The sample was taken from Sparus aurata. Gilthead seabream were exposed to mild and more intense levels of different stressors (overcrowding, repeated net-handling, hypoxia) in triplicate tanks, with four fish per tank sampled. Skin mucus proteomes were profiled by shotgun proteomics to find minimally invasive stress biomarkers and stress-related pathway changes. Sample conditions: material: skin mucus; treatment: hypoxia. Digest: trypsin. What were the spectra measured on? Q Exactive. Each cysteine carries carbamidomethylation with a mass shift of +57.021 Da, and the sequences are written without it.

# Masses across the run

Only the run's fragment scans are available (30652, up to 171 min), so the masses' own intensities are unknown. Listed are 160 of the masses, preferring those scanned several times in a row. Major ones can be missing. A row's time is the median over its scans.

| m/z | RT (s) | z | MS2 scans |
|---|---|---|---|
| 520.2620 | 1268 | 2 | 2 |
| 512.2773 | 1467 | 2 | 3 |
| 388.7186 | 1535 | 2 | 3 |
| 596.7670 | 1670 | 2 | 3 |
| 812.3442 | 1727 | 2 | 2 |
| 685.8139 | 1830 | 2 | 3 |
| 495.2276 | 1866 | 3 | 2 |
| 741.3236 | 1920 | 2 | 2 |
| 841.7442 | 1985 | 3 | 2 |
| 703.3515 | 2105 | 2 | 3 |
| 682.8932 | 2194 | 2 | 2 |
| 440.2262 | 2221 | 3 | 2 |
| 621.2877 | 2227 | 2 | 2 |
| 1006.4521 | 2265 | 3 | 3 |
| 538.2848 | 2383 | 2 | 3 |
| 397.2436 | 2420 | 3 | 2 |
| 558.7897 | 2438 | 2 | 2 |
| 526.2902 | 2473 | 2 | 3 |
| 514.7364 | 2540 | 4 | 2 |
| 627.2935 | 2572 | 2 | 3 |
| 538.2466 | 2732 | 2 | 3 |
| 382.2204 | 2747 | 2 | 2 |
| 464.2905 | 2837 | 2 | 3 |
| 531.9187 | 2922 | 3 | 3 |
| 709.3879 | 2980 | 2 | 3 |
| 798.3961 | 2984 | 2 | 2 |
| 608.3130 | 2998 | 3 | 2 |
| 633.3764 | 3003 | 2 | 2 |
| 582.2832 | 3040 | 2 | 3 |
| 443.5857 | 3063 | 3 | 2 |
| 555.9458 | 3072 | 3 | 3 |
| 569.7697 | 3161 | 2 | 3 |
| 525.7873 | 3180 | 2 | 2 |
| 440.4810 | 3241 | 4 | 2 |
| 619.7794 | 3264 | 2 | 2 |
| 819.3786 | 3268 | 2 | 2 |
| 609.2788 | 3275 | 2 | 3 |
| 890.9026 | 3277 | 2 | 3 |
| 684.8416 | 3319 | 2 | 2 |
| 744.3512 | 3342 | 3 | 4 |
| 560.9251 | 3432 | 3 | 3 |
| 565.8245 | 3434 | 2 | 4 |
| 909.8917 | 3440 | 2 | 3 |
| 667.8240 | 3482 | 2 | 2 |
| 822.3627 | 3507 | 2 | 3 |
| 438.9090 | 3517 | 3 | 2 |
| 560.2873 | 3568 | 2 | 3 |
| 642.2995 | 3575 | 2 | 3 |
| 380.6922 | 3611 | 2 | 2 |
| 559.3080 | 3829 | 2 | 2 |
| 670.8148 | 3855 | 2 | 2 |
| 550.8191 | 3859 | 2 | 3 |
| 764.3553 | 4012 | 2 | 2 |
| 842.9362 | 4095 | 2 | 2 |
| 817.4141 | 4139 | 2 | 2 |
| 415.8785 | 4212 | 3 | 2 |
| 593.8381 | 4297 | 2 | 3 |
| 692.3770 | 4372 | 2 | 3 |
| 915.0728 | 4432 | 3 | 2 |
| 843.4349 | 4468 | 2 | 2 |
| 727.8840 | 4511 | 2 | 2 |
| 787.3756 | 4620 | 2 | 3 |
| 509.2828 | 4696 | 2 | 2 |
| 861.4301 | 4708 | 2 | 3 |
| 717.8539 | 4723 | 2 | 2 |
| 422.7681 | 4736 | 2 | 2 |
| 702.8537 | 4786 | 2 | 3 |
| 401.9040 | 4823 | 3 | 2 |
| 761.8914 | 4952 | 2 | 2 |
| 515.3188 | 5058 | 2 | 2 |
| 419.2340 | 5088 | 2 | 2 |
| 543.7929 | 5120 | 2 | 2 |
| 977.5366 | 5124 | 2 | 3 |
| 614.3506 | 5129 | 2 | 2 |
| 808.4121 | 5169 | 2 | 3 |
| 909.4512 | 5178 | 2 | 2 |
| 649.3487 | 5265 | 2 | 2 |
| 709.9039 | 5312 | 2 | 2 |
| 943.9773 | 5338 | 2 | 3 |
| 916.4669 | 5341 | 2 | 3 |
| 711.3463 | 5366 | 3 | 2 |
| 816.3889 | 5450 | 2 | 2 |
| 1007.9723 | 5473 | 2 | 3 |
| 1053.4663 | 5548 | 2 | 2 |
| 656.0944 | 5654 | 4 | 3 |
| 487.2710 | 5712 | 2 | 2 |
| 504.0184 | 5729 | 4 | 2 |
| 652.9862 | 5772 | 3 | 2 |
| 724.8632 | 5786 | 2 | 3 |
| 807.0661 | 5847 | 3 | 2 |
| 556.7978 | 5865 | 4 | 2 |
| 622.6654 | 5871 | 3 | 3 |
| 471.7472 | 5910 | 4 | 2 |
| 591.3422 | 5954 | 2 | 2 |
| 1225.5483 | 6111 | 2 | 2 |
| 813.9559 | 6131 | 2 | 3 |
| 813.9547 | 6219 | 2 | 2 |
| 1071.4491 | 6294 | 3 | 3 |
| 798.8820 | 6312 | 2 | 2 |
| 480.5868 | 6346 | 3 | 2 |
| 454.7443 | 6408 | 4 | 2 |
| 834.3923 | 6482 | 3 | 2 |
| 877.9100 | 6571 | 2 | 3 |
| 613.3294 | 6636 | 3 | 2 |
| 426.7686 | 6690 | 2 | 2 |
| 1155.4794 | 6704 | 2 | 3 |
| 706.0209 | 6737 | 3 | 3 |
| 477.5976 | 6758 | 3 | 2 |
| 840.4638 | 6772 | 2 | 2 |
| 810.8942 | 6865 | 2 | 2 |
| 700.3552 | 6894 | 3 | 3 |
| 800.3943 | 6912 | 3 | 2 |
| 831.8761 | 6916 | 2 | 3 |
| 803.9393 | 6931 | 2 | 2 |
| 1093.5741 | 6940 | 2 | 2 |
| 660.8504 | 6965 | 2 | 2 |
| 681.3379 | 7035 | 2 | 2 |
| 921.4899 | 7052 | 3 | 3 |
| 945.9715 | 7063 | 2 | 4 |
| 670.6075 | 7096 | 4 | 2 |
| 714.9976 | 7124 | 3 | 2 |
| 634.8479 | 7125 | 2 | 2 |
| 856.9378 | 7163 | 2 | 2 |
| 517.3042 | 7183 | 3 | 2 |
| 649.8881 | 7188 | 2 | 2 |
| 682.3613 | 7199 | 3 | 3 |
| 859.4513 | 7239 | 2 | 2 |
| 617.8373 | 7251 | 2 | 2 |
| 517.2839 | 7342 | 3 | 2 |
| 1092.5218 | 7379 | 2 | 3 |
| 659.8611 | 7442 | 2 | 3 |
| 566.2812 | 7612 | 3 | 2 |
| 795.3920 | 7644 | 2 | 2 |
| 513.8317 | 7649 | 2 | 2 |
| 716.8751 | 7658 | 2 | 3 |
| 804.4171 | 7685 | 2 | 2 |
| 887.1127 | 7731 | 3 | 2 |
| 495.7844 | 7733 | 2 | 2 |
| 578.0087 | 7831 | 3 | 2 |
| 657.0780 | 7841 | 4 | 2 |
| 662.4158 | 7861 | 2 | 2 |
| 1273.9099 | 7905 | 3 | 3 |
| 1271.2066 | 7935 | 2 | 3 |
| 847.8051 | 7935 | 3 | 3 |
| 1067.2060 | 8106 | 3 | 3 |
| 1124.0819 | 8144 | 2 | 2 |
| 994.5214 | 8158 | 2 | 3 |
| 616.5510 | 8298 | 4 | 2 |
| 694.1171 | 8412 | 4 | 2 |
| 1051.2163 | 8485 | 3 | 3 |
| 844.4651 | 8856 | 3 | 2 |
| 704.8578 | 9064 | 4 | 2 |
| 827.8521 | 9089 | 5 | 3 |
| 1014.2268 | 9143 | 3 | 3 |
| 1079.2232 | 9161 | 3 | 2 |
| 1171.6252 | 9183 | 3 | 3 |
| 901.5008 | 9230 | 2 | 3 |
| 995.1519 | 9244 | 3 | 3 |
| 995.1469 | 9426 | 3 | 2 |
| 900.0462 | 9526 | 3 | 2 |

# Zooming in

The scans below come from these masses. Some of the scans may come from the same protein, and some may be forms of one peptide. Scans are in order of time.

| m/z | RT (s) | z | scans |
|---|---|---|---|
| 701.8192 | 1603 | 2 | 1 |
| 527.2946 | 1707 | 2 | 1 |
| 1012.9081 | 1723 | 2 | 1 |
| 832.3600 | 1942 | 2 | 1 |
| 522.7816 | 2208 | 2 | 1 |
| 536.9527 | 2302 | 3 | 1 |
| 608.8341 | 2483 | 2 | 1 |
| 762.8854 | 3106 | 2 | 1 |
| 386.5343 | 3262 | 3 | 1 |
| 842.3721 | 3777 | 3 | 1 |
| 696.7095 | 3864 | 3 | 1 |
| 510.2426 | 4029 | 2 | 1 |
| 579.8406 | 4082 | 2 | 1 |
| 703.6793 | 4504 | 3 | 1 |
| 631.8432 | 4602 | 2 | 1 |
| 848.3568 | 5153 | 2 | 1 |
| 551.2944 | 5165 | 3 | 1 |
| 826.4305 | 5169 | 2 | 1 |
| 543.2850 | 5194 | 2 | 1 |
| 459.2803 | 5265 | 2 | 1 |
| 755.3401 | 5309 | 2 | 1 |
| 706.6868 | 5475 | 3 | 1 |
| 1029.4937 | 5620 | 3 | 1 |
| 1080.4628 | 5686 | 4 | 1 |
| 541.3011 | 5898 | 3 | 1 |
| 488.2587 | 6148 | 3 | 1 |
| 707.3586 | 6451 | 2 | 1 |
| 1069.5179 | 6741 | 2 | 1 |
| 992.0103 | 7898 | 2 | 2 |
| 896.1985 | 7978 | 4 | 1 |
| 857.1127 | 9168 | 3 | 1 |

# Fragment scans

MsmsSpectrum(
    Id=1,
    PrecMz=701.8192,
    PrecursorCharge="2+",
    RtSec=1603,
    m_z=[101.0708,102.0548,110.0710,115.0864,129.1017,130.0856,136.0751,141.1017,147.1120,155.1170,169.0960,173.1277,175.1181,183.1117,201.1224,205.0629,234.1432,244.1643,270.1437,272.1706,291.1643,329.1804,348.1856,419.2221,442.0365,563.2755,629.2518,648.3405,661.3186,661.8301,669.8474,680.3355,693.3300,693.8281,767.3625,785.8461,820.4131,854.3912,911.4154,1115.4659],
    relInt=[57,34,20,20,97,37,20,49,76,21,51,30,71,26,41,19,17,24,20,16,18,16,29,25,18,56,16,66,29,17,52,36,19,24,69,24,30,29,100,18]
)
Shortlist:
  LSSGM[+15.9949]GSGFGSAGGSK - 0.99
Annotation:
  129.1017 y1-H2O
  130.0856 y1-NH3
  147.1120 y1
  173.1277 a2
  183.1117 b2-H2O
  201.1224 b2
  205.0629 internal GM[+15.9949]
  234.1432 y2
  270.1437 b3-H2O
  291.1643 y3
  348.1856 y4
  419.2221 y5
  563.2755 y7
  767.3625 y9
  854.3912 y10
  911.4154 y11
  1115.4659 y13

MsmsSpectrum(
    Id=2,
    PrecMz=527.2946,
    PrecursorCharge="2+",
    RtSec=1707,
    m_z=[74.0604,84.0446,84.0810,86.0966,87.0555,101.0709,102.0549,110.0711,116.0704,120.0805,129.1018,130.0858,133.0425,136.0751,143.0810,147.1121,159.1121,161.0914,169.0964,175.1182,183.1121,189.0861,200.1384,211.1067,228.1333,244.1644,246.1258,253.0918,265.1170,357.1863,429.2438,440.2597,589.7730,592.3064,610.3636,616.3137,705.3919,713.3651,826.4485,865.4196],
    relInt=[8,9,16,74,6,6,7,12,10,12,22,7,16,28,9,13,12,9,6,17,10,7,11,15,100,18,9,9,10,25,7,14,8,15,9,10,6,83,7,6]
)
Shortlist:
  LNIPANQQR - 0.99
Annotation:
  84.0446 Q-NH3 immonium
  86.0966 L/I immonium
  87.0555 N immonium
  101.0709 Q immonium
  169.0964 internal PA
  175.1182 y1
  200.1384 a2
  211.1067 b2-NH3
  228.1333 b2
  357.1863 y6(2+)
  616.3137 y5
  713.3651 y6
  826.4485 y7

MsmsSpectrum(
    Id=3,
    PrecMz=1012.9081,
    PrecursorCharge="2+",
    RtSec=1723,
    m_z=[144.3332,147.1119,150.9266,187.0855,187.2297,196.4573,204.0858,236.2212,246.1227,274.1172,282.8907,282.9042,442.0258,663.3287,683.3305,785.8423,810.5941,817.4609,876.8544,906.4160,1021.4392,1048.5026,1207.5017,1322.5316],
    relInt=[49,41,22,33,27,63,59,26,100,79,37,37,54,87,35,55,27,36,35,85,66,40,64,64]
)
Shortlist:
  SWSNNNDGEDGGEGSSGEVK - 0.90
Annotation:
  147.1119 y1
  246.1227 a2
  274.1172 b2
  663.3287 y7
  906.4160 y10
  1021.4392 y11
  1207.5017 y13
  1322.5316 y14

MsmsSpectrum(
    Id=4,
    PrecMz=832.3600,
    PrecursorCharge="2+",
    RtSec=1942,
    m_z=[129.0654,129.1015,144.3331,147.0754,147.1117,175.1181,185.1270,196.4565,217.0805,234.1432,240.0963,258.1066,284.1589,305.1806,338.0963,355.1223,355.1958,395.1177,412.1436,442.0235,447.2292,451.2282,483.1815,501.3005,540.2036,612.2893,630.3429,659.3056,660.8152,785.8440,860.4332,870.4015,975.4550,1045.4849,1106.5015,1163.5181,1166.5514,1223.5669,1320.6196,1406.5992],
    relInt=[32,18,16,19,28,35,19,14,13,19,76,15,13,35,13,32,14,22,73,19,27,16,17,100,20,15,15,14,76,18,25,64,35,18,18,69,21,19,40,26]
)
Shortlist:
  EQDGAGMDTEEPVASK - 0.99
Annotation:
  129.0654 internal GA
  129.1015 y1-H2O
  147.1117 y1
  217.0805 internal DT
  234.1432 y2
  240.0963 b2-H2O
  258.1066 b2
  305.1806 y3
  355.1223 b3-H2O
  355.1958 internal PVAS
  412.1436 b4-H2O
  483.1815 b5-H2O
  501.3005 y5
  540.2036 b6-H2O
  630.3429 y6
  860.4332 y8
  975.4550 y9
  1106.5015 y10
  1163.5181 y11
  1406.5992 y14
Looks chimeric with: ALASPGPAQPNPDGSQR (2+), giving y1 175.1181, b2 185.1270, y4 447.2292, y6 659.3056, y8 870.4015, y11 1166.5514, y12 1223.5669, y13 1320.6196

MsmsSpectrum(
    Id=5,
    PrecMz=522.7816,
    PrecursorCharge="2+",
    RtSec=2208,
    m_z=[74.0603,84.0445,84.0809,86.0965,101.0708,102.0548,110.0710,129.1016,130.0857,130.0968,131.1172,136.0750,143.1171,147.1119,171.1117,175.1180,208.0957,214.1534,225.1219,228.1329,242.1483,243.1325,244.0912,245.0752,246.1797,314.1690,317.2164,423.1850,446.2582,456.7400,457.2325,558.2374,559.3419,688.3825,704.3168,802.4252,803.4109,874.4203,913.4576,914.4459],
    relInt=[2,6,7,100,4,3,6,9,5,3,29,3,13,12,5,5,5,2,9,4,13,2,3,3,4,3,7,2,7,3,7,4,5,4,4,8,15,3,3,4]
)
Shortlist:
  LQDELEGLK - 0.99
Annotation:
  84.0445 E-H2O immonium
  84.0809 K-NH3 immonium
  86.0965 L/I immonium
  101.0708 Q immonium
  102.0548 E immonium
  129.1016 y1-H2O
  130.0857 y1-NH3
  143.1171 internal GL-CO
  147.1119 y1
  171.1117 internal GL
  214.1534 a2
  225.1219 b2-NH3
  242.1483 b2
  243.1325 internal EL
  244.0912 internal QD
  245.0752 internal DE
  317.2164 y3
  446.2582 y4
  457.2325 y8-H2O(2+)
  559.3419 y5
  688.3825 y6
  803.4109 y7
  913.4576 y8-H2O
  914.4459 y8-NH3

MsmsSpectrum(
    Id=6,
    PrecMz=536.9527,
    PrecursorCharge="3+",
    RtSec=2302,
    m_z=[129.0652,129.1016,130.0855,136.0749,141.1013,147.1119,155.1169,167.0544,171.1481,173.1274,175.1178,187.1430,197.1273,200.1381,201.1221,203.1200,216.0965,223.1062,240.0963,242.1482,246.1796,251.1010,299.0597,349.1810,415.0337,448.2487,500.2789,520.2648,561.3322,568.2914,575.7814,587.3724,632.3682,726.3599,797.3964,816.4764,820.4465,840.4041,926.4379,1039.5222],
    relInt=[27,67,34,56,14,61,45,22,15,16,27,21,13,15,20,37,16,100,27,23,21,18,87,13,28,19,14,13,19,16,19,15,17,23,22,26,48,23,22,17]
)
Shortlist:
  LSQLQLEASAHQQR - 0.99
Annotation:
  173.1274 a2
  175.1178 y1
  201.1221 b2
  520.2648 y9(2+)
  568.2914 y4
  575.7814 y10-NH3(2+)
  726.3599 y6
  797.3964 y7
  926.4379 y8
  1039.5222 y9

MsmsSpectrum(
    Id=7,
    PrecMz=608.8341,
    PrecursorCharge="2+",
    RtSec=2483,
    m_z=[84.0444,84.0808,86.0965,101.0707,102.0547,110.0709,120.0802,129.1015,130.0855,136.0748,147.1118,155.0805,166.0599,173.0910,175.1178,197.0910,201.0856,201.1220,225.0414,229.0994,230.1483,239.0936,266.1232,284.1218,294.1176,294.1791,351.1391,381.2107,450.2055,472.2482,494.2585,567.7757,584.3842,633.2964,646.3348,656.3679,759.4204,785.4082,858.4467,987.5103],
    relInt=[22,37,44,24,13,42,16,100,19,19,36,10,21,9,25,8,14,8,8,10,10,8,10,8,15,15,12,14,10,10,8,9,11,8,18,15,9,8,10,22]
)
Shortlist:
  TKPMLPSDLSK - 0.90
Annotation:
  84.0808 K-NH3 immonium
  86.0965 L/I immonium
  129.1015 y1-H2O
  130.0855 y1-NH3
  147.1118 y1
  230.1483 b2
  494.2585 y9(2+)
  646.3348 y6
  759.4204 y7
  987.5103 y9

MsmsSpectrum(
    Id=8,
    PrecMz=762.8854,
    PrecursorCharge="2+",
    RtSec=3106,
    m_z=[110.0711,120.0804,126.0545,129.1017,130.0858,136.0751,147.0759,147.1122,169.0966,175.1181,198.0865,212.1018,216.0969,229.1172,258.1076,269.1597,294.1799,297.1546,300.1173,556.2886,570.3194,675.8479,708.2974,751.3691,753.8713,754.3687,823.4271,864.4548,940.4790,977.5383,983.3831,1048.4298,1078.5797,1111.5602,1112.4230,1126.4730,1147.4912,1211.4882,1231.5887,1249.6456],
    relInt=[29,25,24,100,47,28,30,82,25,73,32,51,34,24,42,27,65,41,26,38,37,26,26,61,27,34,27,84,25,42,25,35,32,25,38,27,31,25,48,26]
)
Shortlist:
  SSTGNTILGRDEFK - 0.99
Annotation:
  120.0804 F immonium
  129.1017 y1-H2O
  130.0858 y1-NH3
  147.0759 a2
  147.1122 y1
  258.1076 b3-H2O
  294.1799 y2
  675.8479 y12(2+)
  751.3691 y6
  753.8713 parent-H2O(2+)
  754.3687 parent-NH3(2+)
  864.4548 y7
  977.5383 y8
  1078.5797 y9
  1231.5887 b12
  1249.6456 y11
Looks chimeric with: AGSVVEM[+15.9949]QGDEMTR (2+), giving y1 175.1181, b3 216.0969, y6 708.2974, y8 983.3831, y9 1112.4230

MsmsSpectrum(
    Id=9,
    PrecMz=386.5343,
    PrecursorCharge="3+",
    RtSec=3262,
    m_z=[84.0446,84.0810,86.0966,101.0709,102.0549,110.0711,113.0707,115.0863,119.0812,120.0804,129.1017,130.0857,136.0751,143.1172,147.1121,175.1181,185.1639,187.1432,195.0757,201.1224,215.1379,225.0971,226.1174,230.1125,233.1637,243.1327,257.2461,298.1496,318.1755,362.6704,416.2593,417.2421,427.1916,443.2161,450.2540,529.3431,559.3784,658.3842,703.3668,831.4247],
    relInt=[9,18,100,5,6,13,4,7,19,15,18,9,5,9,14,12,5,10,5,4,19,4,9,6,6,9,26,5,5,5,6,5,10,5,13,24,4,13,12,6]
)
Shortlist:
  TQPQFLHMR - 0.99
Annotation:
  84.0446 Q-NH3 immonium
  86.0966 L/I immonium
  101.0709 Q immonium
  110.0711 H immonium
  120.0804 F immonium
  175.1181 y1
  230.1125 b2
  443.2161 y3
  703.3668 y5
  831.4247 y6

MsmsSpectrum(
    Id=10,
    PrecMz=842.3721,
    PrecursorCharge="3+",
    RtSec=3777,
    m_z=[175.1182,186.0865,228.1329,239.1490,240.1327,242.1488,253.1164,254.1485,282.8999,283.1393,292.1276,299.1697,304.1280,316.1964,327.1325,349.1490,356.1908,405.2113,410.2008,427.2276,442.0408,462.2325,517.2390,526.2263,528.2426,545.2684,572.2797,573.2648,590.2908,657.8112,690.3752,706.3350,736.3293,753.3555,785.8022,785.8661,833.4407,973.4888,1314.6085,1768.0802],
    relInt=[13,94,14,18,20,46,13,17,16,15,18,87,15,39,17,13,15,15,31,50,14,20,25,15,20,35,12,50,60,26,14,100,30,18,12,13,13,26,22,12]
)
Shortlist:
  SADPDDGPGQSSPPEDGPETVVSER - 0.60
Annotation:
  175.1182 y1
  657.8112 y12(2+)
  690.3752 y6
  706.3350 y13(2+)
  973.4888 y9
  1314.6085 y12

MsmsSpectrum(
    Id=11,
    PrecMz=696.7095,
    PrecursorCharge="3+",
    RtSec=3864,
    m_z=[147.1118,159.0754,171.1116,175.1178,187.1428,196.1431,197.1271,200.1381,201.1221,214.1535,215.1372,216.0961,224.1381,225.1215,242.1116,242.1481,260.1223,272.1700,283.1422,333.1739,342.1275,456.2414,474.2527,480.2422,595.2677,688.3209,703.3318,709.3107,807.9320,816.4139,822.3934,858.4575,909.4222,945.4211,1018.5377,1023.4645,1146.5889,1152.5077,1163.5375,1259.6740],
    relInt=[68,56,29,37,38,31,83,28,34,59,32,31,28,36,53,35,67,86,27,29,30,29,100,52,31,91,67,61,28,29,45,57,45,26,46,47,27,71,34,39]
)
Shortlist:
  TGTLTGGIQLQTSEVKPTEK - 0.90
Annotation:
  147.1118 y1
  159.0754 b2
  216.0961 internal TGG
  242.1116 b3-H2O
  260.1223 b3
  456.2414 b5-H2O
  474.2527 b5
  807.9320 b16(2+)
  858.4575 y16(2+)
  1018.5377 y9
  1146.5889 y10
  1259.6740 y11

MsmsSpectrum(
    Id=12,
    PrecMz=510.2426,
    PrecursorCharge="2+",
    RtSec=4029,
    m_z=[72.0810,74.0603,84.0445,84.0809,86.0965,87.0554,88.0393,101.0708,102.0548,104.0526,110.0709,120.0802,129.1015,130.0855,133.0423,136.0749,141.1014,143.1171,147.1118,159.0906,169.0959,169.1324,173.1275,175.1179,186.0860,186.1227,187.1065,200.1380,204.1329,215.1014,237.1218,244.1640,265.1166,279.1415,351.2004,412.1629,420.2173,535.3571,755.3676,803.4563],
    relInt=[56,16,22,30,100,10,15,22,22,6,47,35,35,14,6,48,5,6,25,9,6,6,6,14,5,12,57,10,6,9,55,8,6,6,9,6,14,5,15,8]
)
Shortlist:
  TYFEQFGK - 0.90
Annotation:
  74.0603 a1
  84.0445 E-H2O immonium
  84.0809 K-NH3 immonium
  101.0708 Q immonium
  102.0548 E immonium
  120.0802 F immonium
  129.1015 y1-H2O
  130.0855 y1-NH3
  136.0749 Y immonium
  147.1118 y1
  186.1227 y2-H2O
  187.1065 y2-NH3
  204.1329 y2
  237.1218 a2
  265.1166 b2
  351.2004 y3
  755.3676 y6

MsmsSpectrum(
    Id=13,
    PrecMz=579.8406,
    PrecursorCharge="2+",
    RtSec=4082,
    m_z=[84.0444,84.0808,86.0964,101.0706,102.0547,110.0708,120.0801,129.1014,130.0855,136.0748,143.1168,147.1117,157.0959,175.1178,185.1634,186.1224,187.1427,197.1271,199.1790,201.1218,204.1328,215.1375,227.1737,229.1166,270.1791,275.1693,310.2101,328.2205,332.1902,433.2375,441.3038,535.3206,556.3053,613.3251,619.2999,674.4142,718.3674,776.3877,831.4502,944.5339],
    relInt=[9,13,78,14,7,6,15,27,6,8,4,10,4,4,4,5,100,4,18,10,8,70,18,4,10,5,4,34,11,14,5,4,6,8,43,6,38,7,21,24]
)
Shortlist:
  TILLVGETGAGK - 0.99
Annotation:
  84.0444 E-H2O immonium
  84.0808 K-NH3 immonium
  86.0964 L/I immonium
  102.0547 E immonium
  129.1014 y1-H2O
  130.0855 y1-NH3
  147.1117 y1
  157.0959 internal VG
  186.1224 y2-H2O
  187.1427 a2
  197.1271 b2-H2O
  199.1790 internal IL-CO
  204.1328 y2
  215.1375 b2
  227.1737 internal IL
  270.1791 internal LVG
  275.1693 y3
  310.2101 b3-H2O
  328.2205 b3
  332.1902 y4
  433.2375 y5
  441.3038 b4
  619.2999 y7
  718.3674 y8
  831.4502 y9
  944.5339 y10

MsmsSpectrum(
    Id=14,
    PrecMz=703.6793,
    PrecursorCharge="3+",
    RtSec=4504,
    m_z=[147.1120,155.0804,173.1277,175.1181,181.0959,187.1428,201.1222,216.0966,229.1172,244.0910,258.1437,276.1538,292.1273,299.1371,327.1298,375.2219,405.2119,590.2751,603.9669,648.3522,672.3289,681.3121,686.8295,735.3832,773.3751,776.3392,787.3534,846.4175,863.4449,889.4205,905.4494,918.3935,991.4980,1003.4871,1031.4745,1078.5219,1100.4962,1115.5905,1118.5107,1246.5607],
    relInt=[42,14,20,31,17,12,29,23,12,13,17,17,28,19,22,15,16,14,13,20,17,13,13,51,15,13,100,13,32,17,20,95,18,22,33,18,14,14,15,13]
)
Shortlist:
  SAREEVDMLSQQSSSVVEK - 0.99
Annotation:
  147.1120 y1
  173.1277 internal LS-CO
  201.1222 internal LS
  216.0966 internal SQ
  229.1172 internal EV
  258.1437 y2-H2O
  276.1538 y2
  375.2219 y3
  648.3522 y6
  672.3289 b6
  735.3832 y7
  787.3534 b7
  846.4175 y8-NH3
  863.4449 y8
  918.3935 b8
  991.4980 y9
  1003.4871 a9
  1031.4745 b9
  1078.5219 y10
  1100.4962 b10-H2O
  1118.5107 b10
  1246.5607 b11

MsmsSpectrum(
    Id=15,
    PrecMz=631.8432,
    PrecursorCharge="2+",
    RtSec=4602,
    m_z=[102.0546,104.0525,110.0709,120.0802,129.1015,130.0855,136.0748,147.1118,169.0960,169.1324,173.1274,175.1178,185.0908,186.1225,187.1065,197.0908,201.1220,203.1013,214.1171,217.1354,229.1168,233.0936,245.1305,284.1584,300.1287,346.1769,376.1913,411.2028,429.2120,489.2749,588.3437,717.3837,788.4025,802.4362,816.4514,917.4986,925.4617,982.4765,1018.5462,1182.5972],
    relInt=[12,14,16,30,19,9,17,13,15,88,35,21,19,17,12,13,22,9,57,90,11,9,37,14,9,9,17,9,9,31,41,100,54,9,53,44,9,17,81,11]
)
Shortlist:
  LMTTVEVLNSR - 0.99
Annotation:
  102.0546 E immonium
  104.0525 M immonium
  173.1274 internal TV-CO
  175.1178 y1
  185.0908 internal TT-H2O
  201.1220 internal TV
  203.1013 internal TT
  217.1354 a2
  229.1168 internal VE
  233.0936 internal MT
  245.1305 b2
  346.1769 b3
  376.1913 y3
  429.2120 b4-H2O
  489.2749 y4
  588.3437 y5
  717.3837 y6
  816.4514 y7
  917.4986 y8
  1018.5462 y9
Looks chimeric with: VNVNGGAVSLGHPIGMSGAR (3+), giving b2 214.1171, y8 788.4025, y9 925.4617, y10 982.4765, y12 1182.5972

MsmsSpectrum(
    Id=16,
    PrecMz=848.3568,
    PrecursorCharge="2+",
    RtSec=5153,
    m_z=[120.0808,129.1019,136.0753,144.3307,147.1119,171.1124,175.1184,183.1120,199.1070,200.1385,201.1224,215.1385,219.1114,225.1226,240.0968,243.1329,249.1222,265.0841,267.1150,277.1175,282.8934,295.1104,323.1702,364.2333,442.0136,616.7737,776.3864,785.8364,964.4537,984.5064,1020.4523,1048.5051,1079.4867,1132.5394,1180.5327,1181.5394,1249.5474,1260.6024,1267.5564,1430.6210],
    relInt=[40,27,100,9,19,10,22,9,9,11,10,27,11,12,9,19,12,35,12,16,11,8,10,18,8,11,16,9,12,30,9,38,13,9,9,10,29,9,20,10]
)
Shortlist:
  LLHPEGEGMDTSYMD with an M+1 precursor - 0.99
Annotation:
  136.0753 Y immonium
  265.0841 y2
  364.2333 b3
  776.3864 b7
  964.4537 b9
  1079.4867 b10
  1180.5327 b11
  1181.5394 b11 iso1
  1249.5474 b12-H2O
  1267.5564 b12
  1430.6210 b13

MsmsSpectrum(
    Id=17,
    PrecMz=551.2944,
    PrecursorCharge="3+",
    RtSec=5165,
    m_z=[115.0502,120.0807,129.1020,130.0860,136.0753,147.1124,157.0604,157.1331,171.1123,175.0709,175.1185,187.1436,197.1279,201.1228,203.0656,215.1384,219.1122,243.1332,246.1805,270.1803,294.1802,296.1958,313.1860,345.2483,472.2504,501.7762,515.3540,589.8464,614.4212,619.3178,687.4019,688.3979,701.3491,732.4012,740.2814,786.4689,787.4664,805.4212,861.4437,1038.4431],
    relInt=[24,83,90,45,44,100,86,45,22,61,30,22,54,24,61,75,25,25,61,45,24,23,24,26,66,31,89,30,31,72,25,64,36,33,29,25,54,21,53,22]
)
Shortlist:
  SDDGVHEINAVGLVVK - 0.99
Annotation:
  129.1020 y1-H2O
  130.0860 y1-NH3
  147.1124 y1
  175.0709 a2
  203.0656 b2
  246.1805 y2
  270.1803 internal VGL
  345.2483 y3
  515.3540 y5
  589.8464 y11(2+)
  614.4212 y6
  740.2814 b7
  1038.4431 b10

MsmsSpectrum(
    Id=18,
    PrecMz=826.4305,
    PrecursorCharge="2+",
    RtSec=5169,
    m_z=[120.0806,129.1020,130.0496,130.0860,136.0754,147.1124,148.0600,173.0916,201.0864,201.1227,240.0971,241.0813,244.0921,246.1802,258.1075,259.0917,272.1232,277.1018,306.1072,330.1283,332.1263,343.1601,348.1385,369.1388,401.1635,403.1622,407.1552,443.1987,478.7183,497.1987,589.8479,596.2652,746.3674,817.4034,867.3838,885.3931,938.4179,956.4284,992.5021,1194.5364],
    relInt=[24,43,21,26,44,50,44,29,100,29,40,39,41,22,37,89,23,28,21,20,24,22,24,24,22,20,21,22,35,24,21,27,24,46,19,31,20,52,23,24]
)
Same neutral mass as scan 17, in a different charge state and at about the same time. The peaks in common include scan 17's y1, y2 and y11(2+).
Shortlist:
  SDDGVHEINAVGLVVK - 0.90
Annotation:
  129.1020 y1-H2O
  130.0860 y1-NH3
  147.1124 y1
  246.1802 y2
  589.8479 y11(2+)
  1194.5364 b12

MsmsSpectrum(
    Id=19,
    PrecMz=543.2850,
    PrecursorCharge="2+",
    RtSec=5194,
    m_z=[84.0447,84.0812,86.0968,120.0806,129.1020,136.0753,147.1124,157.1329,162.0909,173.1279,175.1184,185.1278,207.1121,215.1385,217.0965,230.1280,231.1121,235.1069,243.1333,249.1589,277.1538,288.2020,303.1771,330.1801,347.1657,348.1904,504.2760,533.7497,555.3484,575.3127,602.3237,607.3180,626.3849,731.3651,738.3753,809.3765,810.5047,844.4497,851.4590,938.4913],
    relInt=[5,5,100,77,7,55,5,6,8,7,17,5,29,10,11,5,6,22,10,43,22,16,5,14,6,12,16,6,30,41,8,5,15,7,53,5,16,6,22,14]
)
Shortlist:
  IYAIGGGSYGK - 0.90
Annotation:
  84.0812 K-NH3 immonium
  86.0968 L/I immonium
  129.1020 y1-H2O
  136.0753 Y immonium
  147.1124 y1
  157.1329 internal AI-CO
  185.1278 internal AI
  207.1121 internal YA-CO
  235.1069 internal YA
  249.1589 a2
  277.1538 b2
  330.1801 b3-H2O
  348.1904 b3
  575.3127 b6
  738.3753 y8

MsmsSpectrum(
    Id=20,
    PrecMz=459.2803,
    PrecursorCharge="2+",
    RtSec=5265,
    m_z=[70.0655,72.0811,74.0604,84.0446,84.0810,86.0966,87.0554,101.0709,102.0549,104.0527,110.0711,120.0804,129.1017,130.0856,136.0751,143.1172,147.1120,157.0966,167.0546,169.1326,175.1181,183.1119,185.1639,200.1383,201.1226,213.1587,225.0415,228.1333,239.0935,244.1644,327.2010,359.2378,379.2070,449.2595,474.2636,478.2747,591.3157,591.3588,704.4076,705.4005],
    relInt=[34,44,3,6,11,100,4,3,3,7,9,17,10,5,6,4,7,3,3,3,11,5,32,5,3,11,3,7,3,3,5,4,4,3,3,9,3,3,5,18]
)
Shortlist:
  VINIVGFR - 0.98
Annotation:
  72.0811 V immonium
  86.0966 L/I immonium
  87.0554 N immonium
  120.0804 F immonium
  129.1017 internal VG-CO
  157.0966 internal VG
  175.1181 y1
  185.1639 a2
  200.1383 internal IN-CO
  213.1587 b2
  228.1333 internal IN
  327.2010 b3
  379.2070 y3
  478.2747 y4
  591.3588 y5
  705.4005 y6

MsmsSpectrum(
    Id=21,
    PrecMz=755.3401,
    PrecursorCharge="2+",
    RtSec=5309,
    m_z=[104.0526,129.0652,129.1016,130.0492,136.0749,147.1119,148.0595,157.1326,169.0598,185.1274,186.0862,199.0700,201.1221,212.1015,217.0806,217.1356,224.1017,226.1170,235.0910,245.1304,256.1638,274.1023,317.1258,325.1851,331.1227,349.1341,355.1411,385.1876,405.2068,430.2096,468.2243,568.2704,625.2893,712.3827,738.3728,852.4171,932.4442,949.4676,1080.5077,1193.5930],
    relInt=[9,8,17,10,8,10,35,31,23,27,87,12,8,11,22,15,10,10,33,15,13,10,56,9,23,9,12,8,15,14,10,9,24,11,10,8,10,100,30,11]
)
Shortlist:
  AIASTCLLDSEGGSE - 0.90
Annotation:
  130.0492 y1-H2O
  148.0595 y1
  157.1326 a2
  185.1274 b2
  217.0806 y2-H2O
  235.0910 y2
  256.1638 b3
  274.1023 y3-H2O
  325.1851 b4-H2O
  331.1227 y4-H2O
  349.1341 y4
Looks chimeric with: GQMLMPNIGYGSNK (2+), giving y1 147.1119, b2 186.0862, b3 317.1258, y4 405.2068, b4 430.2096, y5 568.2704, y6 625.2893, y7 738.3728, y8 852.4171, y9 949.4676, y10 1080.5077, y11 1193.5930

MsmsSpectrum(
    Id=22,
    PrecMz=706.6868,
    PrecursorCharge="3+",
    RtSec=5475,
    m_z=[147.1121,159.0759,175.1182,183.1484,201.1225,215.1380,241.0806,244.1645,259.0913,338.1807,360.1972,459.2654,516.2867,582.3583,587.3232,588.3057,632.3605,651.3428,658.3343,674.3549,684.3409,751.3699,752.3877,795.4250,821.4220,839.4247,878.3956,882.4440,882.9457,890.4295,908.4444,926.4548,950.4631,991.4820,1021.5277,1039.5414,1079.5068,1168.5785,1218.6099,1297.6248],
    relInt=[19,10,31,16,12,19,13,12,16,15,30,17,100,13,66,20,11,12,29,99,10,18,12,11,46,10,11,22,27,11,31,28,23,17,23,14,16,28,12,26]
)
Shortlist:
  LTGIHETSSIEEFSAGVANR - 0.99
Annotation:
  159.0759 internal TG
  175.1182 y1
  201.1225 internal SI
  215.1380 b2
  241.0806 internal EE-H2O
  244.1645 a3
  259.0913 internal EE
  360.1972 y3
  459.2654 y4
  516.2867 y5
  587.3232 y6
  651.3428 b6
  674.3549 y7
  752.3877 b7
  821.4220 y8
  839.4247 b8
  908.4444 b9-H2O
  926.4548 b9
  950.4631 y9
  1021.5277 b10-H2O
  1039.5414 b10
  1079.5068 y10
  1168.5785 b11
  1297.6248 b12

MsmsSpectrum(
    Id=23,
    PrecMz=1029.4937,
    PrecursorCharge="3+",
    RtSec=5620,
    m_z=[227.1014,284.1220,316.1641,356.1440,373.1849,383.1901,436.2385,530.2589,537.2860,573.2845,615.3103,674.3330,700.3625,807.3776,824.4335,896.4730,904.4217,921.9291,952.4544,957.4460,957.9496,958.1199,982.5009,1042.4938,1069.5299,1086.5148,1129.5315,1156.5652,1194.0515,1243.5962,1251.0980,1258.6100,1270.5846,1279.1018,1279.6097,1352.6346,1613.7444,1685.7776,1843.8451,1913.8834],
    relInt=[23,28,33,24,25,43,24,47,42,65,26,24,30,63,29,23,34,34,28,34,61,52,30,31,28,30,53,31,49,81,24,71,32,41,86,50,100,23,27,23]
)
Shortlist:
  VDPAFGLESSGIAGTAPEEPEKTETPEAEK - 0.90
Annotation:
  227.1014 internal PE
  284.1220 internal DPA
  316.1641 internal PAF
  356.1440 internal PEE
  373.1849 internal PAFG
  383.1901 b4
  530.2589 b5
  573.2845 y5
  615.3103 internal PAFGLE
  674.3330 y6
  700.3625 b7
  807.3776 y14(2+)
  904.4217 y8
  921.9291 y17(2+)
  957.4460 y18(2+)
  957.9496 y18(2+) iso1
  958.1199 y28(3+)
  1042.4938 y20(2+)
  1129.5315 y22(2+)
  1194.0515 y23(2+)
  1258.6100 y11
  1270.5846 y25-NH3(2+)
  1279.1018 y25(2+)
  1279.6097 y25(2+) iso1
  1352.6346 y26(2+)
  1613.7444 y14
  1913.8834 y18

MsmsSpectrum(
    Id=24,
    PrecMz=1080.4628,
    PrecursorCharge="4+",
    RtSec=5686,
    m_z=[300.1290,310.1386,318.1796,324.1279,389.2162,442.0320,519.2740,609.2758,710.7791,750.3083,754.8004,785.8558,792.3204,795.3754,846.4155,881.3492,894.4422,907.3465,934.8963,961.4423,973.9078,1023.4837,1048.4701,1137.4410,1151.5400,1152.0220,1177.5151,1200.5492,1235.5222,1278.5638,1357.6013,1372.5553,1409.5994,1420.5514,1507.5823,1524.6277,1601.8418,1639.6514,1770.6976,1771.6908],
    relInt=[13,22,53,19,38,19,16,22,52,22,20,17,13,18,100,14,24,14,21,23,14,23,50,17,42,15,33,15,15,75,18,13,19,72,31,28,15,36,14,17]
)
Shortlist:
  AHDWVSVVEQPETVGGETHDQPEGQVSPGETEDEEEEEK - 0.90
Annotation:
  324.1279 b3
  609.2758 b5
  710.7791 y12(2+)
  792.3204 y6
  795.3754 b7
  894.4422 b8
  907.3465 y7
  961.4423 b18(2+)
  1023.4837 b9
  1137.4410 y9
  1151.5400 b10
  1420.5514 y12
  1507.5823 y13

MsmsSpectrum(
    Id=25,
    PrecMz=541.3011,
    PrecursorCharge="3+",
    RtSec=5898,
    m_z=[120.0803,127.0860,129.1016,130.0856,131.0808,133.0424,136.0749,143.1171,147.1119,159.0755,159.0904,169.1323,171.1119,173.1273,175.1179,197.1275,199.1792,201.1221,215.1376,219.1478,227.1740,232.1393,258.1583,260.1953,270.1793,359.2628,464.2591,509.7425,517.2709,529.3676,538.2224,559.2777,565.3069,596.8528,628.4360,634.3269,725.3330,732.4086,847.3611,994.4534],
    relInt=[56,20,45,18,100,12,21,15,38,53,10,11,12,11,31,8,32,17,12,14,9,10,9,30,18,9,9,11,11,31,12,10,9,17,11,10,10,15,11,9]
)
Shortlist:
  SADGVHEINAVGLVLK - 0.90
Annotation:
  129.1016 y1-H2O
  130.0856 y1-NH3
  131.0808 a2
  143.1171 internal AV-CO
  147.1119 y1
  159.0755 b2
  171.1119 internal AV
  260.1953 y2
  270.1793 internal VGL
  359.2628 y3
  529.3676 y5
  596.8528 y11(2+)
  628.4360 y6
  732.4086 y14(2+)
  994.4534 b10

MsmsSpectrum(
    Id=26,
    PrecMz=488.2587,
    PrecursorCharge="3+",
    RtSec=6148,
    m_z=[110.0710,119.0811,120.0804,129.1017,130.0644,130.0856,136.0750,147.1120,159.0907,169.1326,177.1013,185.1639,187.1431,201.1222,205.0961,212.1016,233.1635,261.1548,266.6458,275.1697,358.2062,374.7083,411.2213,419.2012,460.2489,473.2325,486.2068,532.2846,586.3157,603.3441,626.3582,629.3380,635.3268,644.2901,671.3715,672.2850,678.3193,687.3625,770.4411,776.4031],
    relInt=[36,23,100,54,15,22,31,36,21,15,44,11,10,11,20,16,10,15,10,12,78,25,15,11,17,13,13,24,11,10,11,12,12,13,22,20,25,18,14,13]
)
Shortlist:
  IFRDPFTLDPNK - 0.90
Annotation:
  120.0804 F immonium
  129.1017 y1-H2O
  130.0856 y1-NH3
  147.1120 y1
  212.1016 internal PN
  233.1635 a2
  261.1548 b2
  266.6458 b4(2+)
  358.2062 y3
  419.2012 internal FRD
  473.2325 y4
  532.2846 b4
  586.3157 y5
  629.3380 b5
  687.3625 y6
  776.4031 b6

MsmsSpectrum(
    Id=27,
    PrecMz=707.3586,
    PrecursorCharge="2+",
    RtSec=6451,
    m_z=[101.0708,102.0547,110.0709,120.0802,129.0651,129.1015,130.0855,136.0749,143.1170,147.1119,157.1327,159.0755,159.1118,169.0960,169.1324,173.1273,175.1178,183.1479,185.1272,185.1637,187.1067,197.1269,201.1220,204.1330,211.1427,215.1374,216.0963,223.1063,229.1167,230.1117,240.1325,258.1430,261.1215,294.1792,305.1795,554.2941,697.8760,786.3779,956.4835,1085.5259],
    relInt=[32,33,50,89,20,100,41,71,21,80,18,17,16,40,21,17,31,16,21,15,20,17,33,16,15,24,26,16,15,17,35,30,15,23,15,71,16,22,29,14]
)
Shortlist:
  VSAAEGLTMPYFK - 0.99
Annotation:
  102.0547 E immonium
  120.0802 F immonium
  129.1015 y1-H2O
  130.0855 y1-NH3
  136.0749 Y immonium
  147.1119 y1
  159.0755 internal SA
  159.1118 a2
  169.0960 b2-H2O
  187.1067 b2
  197.1269 internal LT-H2O
  215.1374 internal LT
  230.1117 internal SAA
  240.1325 b3-H2O
  258.1430 b3
  261.1215 internal PY
  294.1792 y2
  554.2941 y4
  786.3779 y6
  956.4835 y8
  1085.5259 y9

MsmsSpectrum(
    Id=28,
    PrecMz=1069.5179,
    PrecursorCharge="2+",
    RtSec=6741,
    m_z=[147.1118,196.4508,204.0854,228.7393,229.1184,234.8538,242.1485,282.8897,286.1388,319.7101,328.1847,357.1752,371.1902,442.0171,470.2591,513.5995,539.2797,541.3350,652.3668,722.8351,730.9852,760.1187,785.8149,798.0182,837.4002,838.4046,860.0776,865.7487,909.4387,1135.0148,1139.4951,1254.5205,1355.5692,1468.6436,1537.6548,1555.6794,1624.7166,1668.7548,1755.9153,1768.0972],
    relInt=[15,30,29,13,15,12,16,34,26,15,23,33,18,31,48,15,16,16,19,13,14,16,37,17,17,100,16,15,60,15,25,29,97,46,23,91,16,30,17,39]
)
Shortlist:
  IDVAALSLTDDDAPGSSATYR - 0.99
Annotation:
  229.1184 b2
  242.1485 internal VAA
  286.1388 internal DVA
  328.1847 b3
  357.1752 internal DVAA
  470.2591 b5
  652.3668 b7-H2O
  838.4046 y8
  909.4387 y9
  1139.4951 y11
  1254.5205 y12
  1355.5692 y13
  1468.6436 y14
  1537.6548 y15-H2O
  1555.6794 y15
  1668.7548 y16

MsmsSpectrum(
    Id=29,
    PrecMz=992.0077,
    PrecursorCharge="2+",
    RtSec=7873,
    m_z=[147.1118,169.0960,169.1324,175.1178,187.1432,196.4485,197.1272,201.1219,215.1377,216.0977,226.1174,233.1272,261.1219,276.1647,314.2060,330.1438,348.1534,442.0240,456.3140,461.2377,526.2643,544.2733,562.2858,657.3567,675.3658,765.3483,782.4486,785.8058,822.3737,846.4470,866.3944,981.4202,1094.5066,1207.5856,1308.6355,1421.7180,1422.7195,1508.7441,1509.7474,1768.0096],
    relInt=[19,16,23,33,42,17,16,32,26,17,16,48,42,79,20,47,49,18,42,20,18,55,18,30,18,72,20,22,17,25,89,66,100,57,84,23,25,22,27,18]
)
Shortlist:
  TLPYSLTIIDTPGYGDTR - 0.99
Annotation:
  175.1178 y1
  187.1432 a2
  197.1272 b2-H2O
  201.1219 internal SL
  215.1377 b2
  233.1272 internal PY-CO
  261.1219 internal PY
  276.1647 y2
  330.1438 internal PYS-H2O
  348.1534 internal PYS
  461.2377 internal LPYS
  544.2733 b5-H2O
  562.2858 b5
  657.3567 b6-H2O
  675.3658 b6
  765.3483 y7
  866.3944 y8
  981.4202 y9
  1094.5066 y10
  1207.5856 y11
  1308.6355 y12
  1421.7180 y13
  1422.7195 y13 iso1
  1508.7441 y14
  1509.7474 y14 iso1

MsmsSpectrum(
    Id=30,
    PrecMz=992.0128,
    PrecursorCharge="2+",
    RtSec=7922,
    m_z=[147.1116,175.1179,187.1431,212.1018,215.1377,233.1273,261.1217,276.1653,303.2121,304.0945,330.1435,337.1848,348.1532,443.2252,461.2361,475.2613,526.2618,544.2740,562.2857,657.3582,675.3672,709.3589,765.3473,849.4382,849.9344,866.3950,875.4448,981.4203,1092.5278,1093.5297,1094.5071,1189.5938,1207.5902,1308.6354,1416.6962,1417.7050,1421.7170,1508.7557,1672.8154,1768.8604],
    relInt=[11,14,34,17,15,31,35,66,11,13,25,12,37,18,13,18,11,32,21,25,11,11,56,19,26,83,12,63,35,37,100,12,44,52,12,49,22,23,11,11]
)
Same precursor as scan 29. Recurring here: that scan's y7, y8, y9, y10, y11, y12, y13 and y14.
Shortlist:
  TLPYSLTIIDTPGYGDTR - 0.90
Annotation:
  175.1179 y1
  187.1431 a2
  215.1377 b2
  233.1273 internal PY-CO
  261.1217 internal PY
  276.1653 y2
  330.1435 internal PYS-H2O
  348.1532 internal PYS
  461.2361 internal LPYS
  544.2740 b5-H2O
  562.2857 b5
  657.3582 b6-H2O
  675.3672 b6
  765.3473 y7
  866.3950 y8
  981.4203 y9
  1094.5071 y10
  1207.5902 y11
  1308.6354 y12
  1421.7170 y13
  1508.7557 y14
  1768.8604 y16

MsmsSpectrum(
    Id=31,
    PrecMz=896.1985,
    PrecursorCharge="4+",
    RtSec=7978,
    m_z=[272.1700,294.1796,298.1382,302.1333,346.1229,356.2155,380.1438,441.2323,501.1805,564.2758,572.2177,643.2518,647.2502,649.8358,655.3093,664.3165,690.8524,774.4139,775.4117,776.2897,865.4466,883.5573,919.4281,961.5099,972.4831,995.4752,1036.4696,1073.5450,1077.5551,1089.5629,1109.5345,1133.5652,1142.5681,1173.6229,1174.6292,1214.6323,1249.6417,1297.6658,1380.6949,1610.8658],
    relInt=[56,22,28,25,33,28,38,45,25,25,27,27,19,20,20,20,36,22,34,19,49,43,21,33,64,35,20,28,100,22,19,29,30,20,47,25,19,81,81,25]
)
Shortlist:
  EVSEESDVIPTLEPLPSHEIPGHQSVFINEPR - 0.90
Annotation:
  272.1700 y2
  298.1382 b3-H2O
  302.1333 internal SDV
  346.1229 internal SEE
  441.2323 internal PTLE
  564.2758 internal PSHEI
  643.2518 b6-H2O
  690.8524 y12(2+)
  775.4117 y6
  776.2897 b7
  865.4466 y23(3+)
  961.5099 y8
  972.4831 y17(2+)
  1077.5551 y19(2+)
  1089.5629 y9
  1133.5652 y20-NH3(2+)
  1297.6658 y23(2+)
  1380.6949 y12

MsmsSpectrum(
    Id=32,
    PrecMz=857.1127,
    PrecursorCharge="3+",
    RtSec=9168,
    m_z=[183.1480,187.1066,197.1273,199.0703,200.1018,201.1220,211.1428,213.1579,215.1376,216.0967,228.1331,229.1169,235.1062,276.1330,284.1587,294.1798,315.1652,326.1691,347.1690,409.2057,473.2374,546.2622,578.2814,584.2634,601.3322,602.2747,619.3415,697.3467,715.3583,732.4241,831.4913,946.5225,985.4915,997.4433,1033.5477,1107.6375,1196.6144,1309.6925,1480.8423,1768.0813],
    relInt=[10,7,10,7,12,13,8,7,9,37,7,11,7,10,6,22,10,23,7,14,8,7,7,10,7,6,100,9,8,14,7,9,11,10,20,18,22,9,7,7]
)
Shortlist:
  SQVDATIAQAFQLYSDVIPLDFK - 0.99
Annotation:
  183.1480 internal IP-CO
  197.1273 internal TI-H2O
  199.0703 b2-NH3
  200.1018 internal AQ
  201.1220 internal LD-CO
  211.1428 internal IP
  213.1579 internal VI
  215.1376 internal TI
  216.0967 b2
  228.1331 internal QV
  229.1169 internal LD
  276.1330 internal FQ
  294.1798 y2
  315.1652 b3
  326.1691 internal PLD
  347.1690 internal QAF
  409.2057 y3
  473.2374 internal PLDF
  584.2634 b6-H2O
  601.3322 y5-H2O
  602.2747 b6
  619.3415 y5
  697.3467 b7-H2O
  715.3583 b7
  732.4241 y6
  831.4913 y7
  946.5225 y8
  985.4915 b10
  1033.5477 y9
  1196.6144 y10
  1309.6925 y11

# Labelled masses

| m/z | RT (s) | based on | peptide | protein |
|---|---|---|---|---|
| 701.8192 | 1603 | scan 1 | LSSGM[+15.9949]GSGFGSAGGSK | Keratin 18b (A0A671XAV3) (or a close relative) |
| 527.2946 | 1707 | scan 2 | LNIPANQQR | UBL4A |
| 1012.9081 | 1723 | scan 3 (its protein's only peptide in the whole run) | SWSNNNDGEDGGEGSSGEVK | SAMHD1 (rests on one peptide) |
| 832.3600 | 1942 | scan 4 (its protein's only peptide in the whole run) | EQDGAGMDTEEPVASK | PNO1 (rests on one peptide) |
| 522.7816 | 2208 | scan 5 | LQDELEGLK | golgb1 |
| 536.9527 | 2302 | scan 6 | LSQLQLEASAHQQR | FKBP15 |
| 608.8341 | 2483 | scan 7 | TKPMLPSDLSK | GAN |
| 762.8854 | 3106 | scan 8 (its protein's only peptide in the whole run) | SSTGNTILGRDEFK | AIG1-type G domain-containing protein (A0A671V5Y4) (rests on one peptide) |
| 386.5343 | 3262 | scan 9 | TQPQFLHMR | RAD23A |
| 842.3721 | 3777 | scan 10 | SADPDDGPGQSSPPEDGPETVVSER (uncertain) | FKBP15, if the peptide is right |
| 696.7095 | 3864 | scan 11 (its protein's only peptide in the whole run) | TGTLTGGIQLQTSEVKPTEK | INPP5D (rests on one peptide) |
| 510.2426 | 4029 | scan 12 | TYFEQFGK | NIFK |
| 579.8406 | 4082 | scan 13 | TILLVGETGAGK | Septin-type G domain-containing protein (A0A671WIY5) |
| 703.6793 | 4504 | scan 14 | SAREEVDMLSQQSSSVVEK | golgb1 |
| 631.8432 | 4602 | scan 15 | LMTTVEVLNSR | Septin-type G domain-containing protein (A0A671WIY5) |
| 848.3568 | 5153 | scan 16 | LLHPEGEGMDTSYMD with an M+1 precursor | UBL4A |
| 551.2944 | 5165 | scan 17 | SDDGVHEINAVGLVVK | Septin-type G domain-containing protein (A0A671WIY5) |
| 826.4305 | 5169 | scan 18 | SDDGVHEINAVGLVVK | Septin-type G domain-containing protein (A0A671WIY5) |
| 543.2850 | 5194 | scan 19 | IYAIGGGSYGK | GAN |
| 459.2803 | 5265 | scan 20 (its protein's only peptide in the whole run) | VINIVGFR | matr3l1.2 (rests on one peptide) |
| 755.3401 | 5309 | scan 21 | AIASTCLLDSEGGSE | Glutamine synthetase (A0A671YVC0) |
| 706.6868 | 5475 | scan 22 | LTGIHETSSIEEFSAGVANR | Glutamine synthetase (A0A671YVC0) |
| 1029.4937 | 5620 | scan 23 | VDPAFGLESSGIAGTAPEEPEKTETPEAEK | smarcc1a |
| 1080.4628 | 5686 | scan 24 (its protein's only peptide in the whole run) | AHDWVSVVEQPETVGGETHDQPEGQVSPGETEDEEEEEK | FAM114A1 (rests on one peptide) |
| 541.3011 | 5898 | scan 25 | SADGVHEINAVGLVLK | a variant or close relative of Septin-type G domain-containing protein (A0A671WIY5) |
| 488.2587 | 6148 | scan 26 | IFRDPFTLDPNK | Glutamine synthetase (A0A671YVC0) |
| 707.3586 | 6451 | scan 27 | VSAAEGLTMPYFK | MAPK12 |
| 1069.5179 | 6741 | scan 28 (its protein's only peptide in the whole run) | IDVAALSLTDDDAPGSSATYR | METTL2B (rests on one peptide) |
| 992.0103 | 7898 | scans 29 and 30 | TLPYSLTIIDTPGYGDTR | a variant or close relative of Septin-type G domain-containing protein (A0A671WIY5) |
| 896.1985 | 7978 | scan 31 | EVSEESDVIPTLEPLPSHEIPGHQSVFINEPR | CPSF2 |
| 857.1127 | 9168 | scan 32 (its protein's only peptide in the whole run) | SQVDATIAQAFQLYSDVIPLDFK | Peptidase metallopeptidase domain-containing protein (A0A671VBV8) (rests on one peptide) |

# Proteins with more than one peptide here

- Scans 2 and 16: 2 peptides of Ubiquitin like 4A (UBL4A, A0A671V7F3). These scans cover residues 34-42 and 142-156 of its 156 residues.
- Scans 5 and 14: 2 peptides of Golgin B1 (golgb1, A0A671VXN4). These scans cover residues 835-853 and 1700-1708 of its 2993 residues.
- Scans 7 and 19: 2 peptides of Gigaxonin (GAN, A0A671XRK4). These scans cover residues 429-439 and 565-575 of its 602 residues.
- Scans 13, 15, 17, 18, 25, 29 and 30: 5 peptides of Septin-type G domain-containing protein (A0A671WIY5) or of its close relatives.
- Scans 21, 22 and 26: 3 peptides of Glutamine synthetase (LOC115592361, A0A671YVC0). These scans cover residues 85-96, 300-319 and 354-368 of its 368 residues.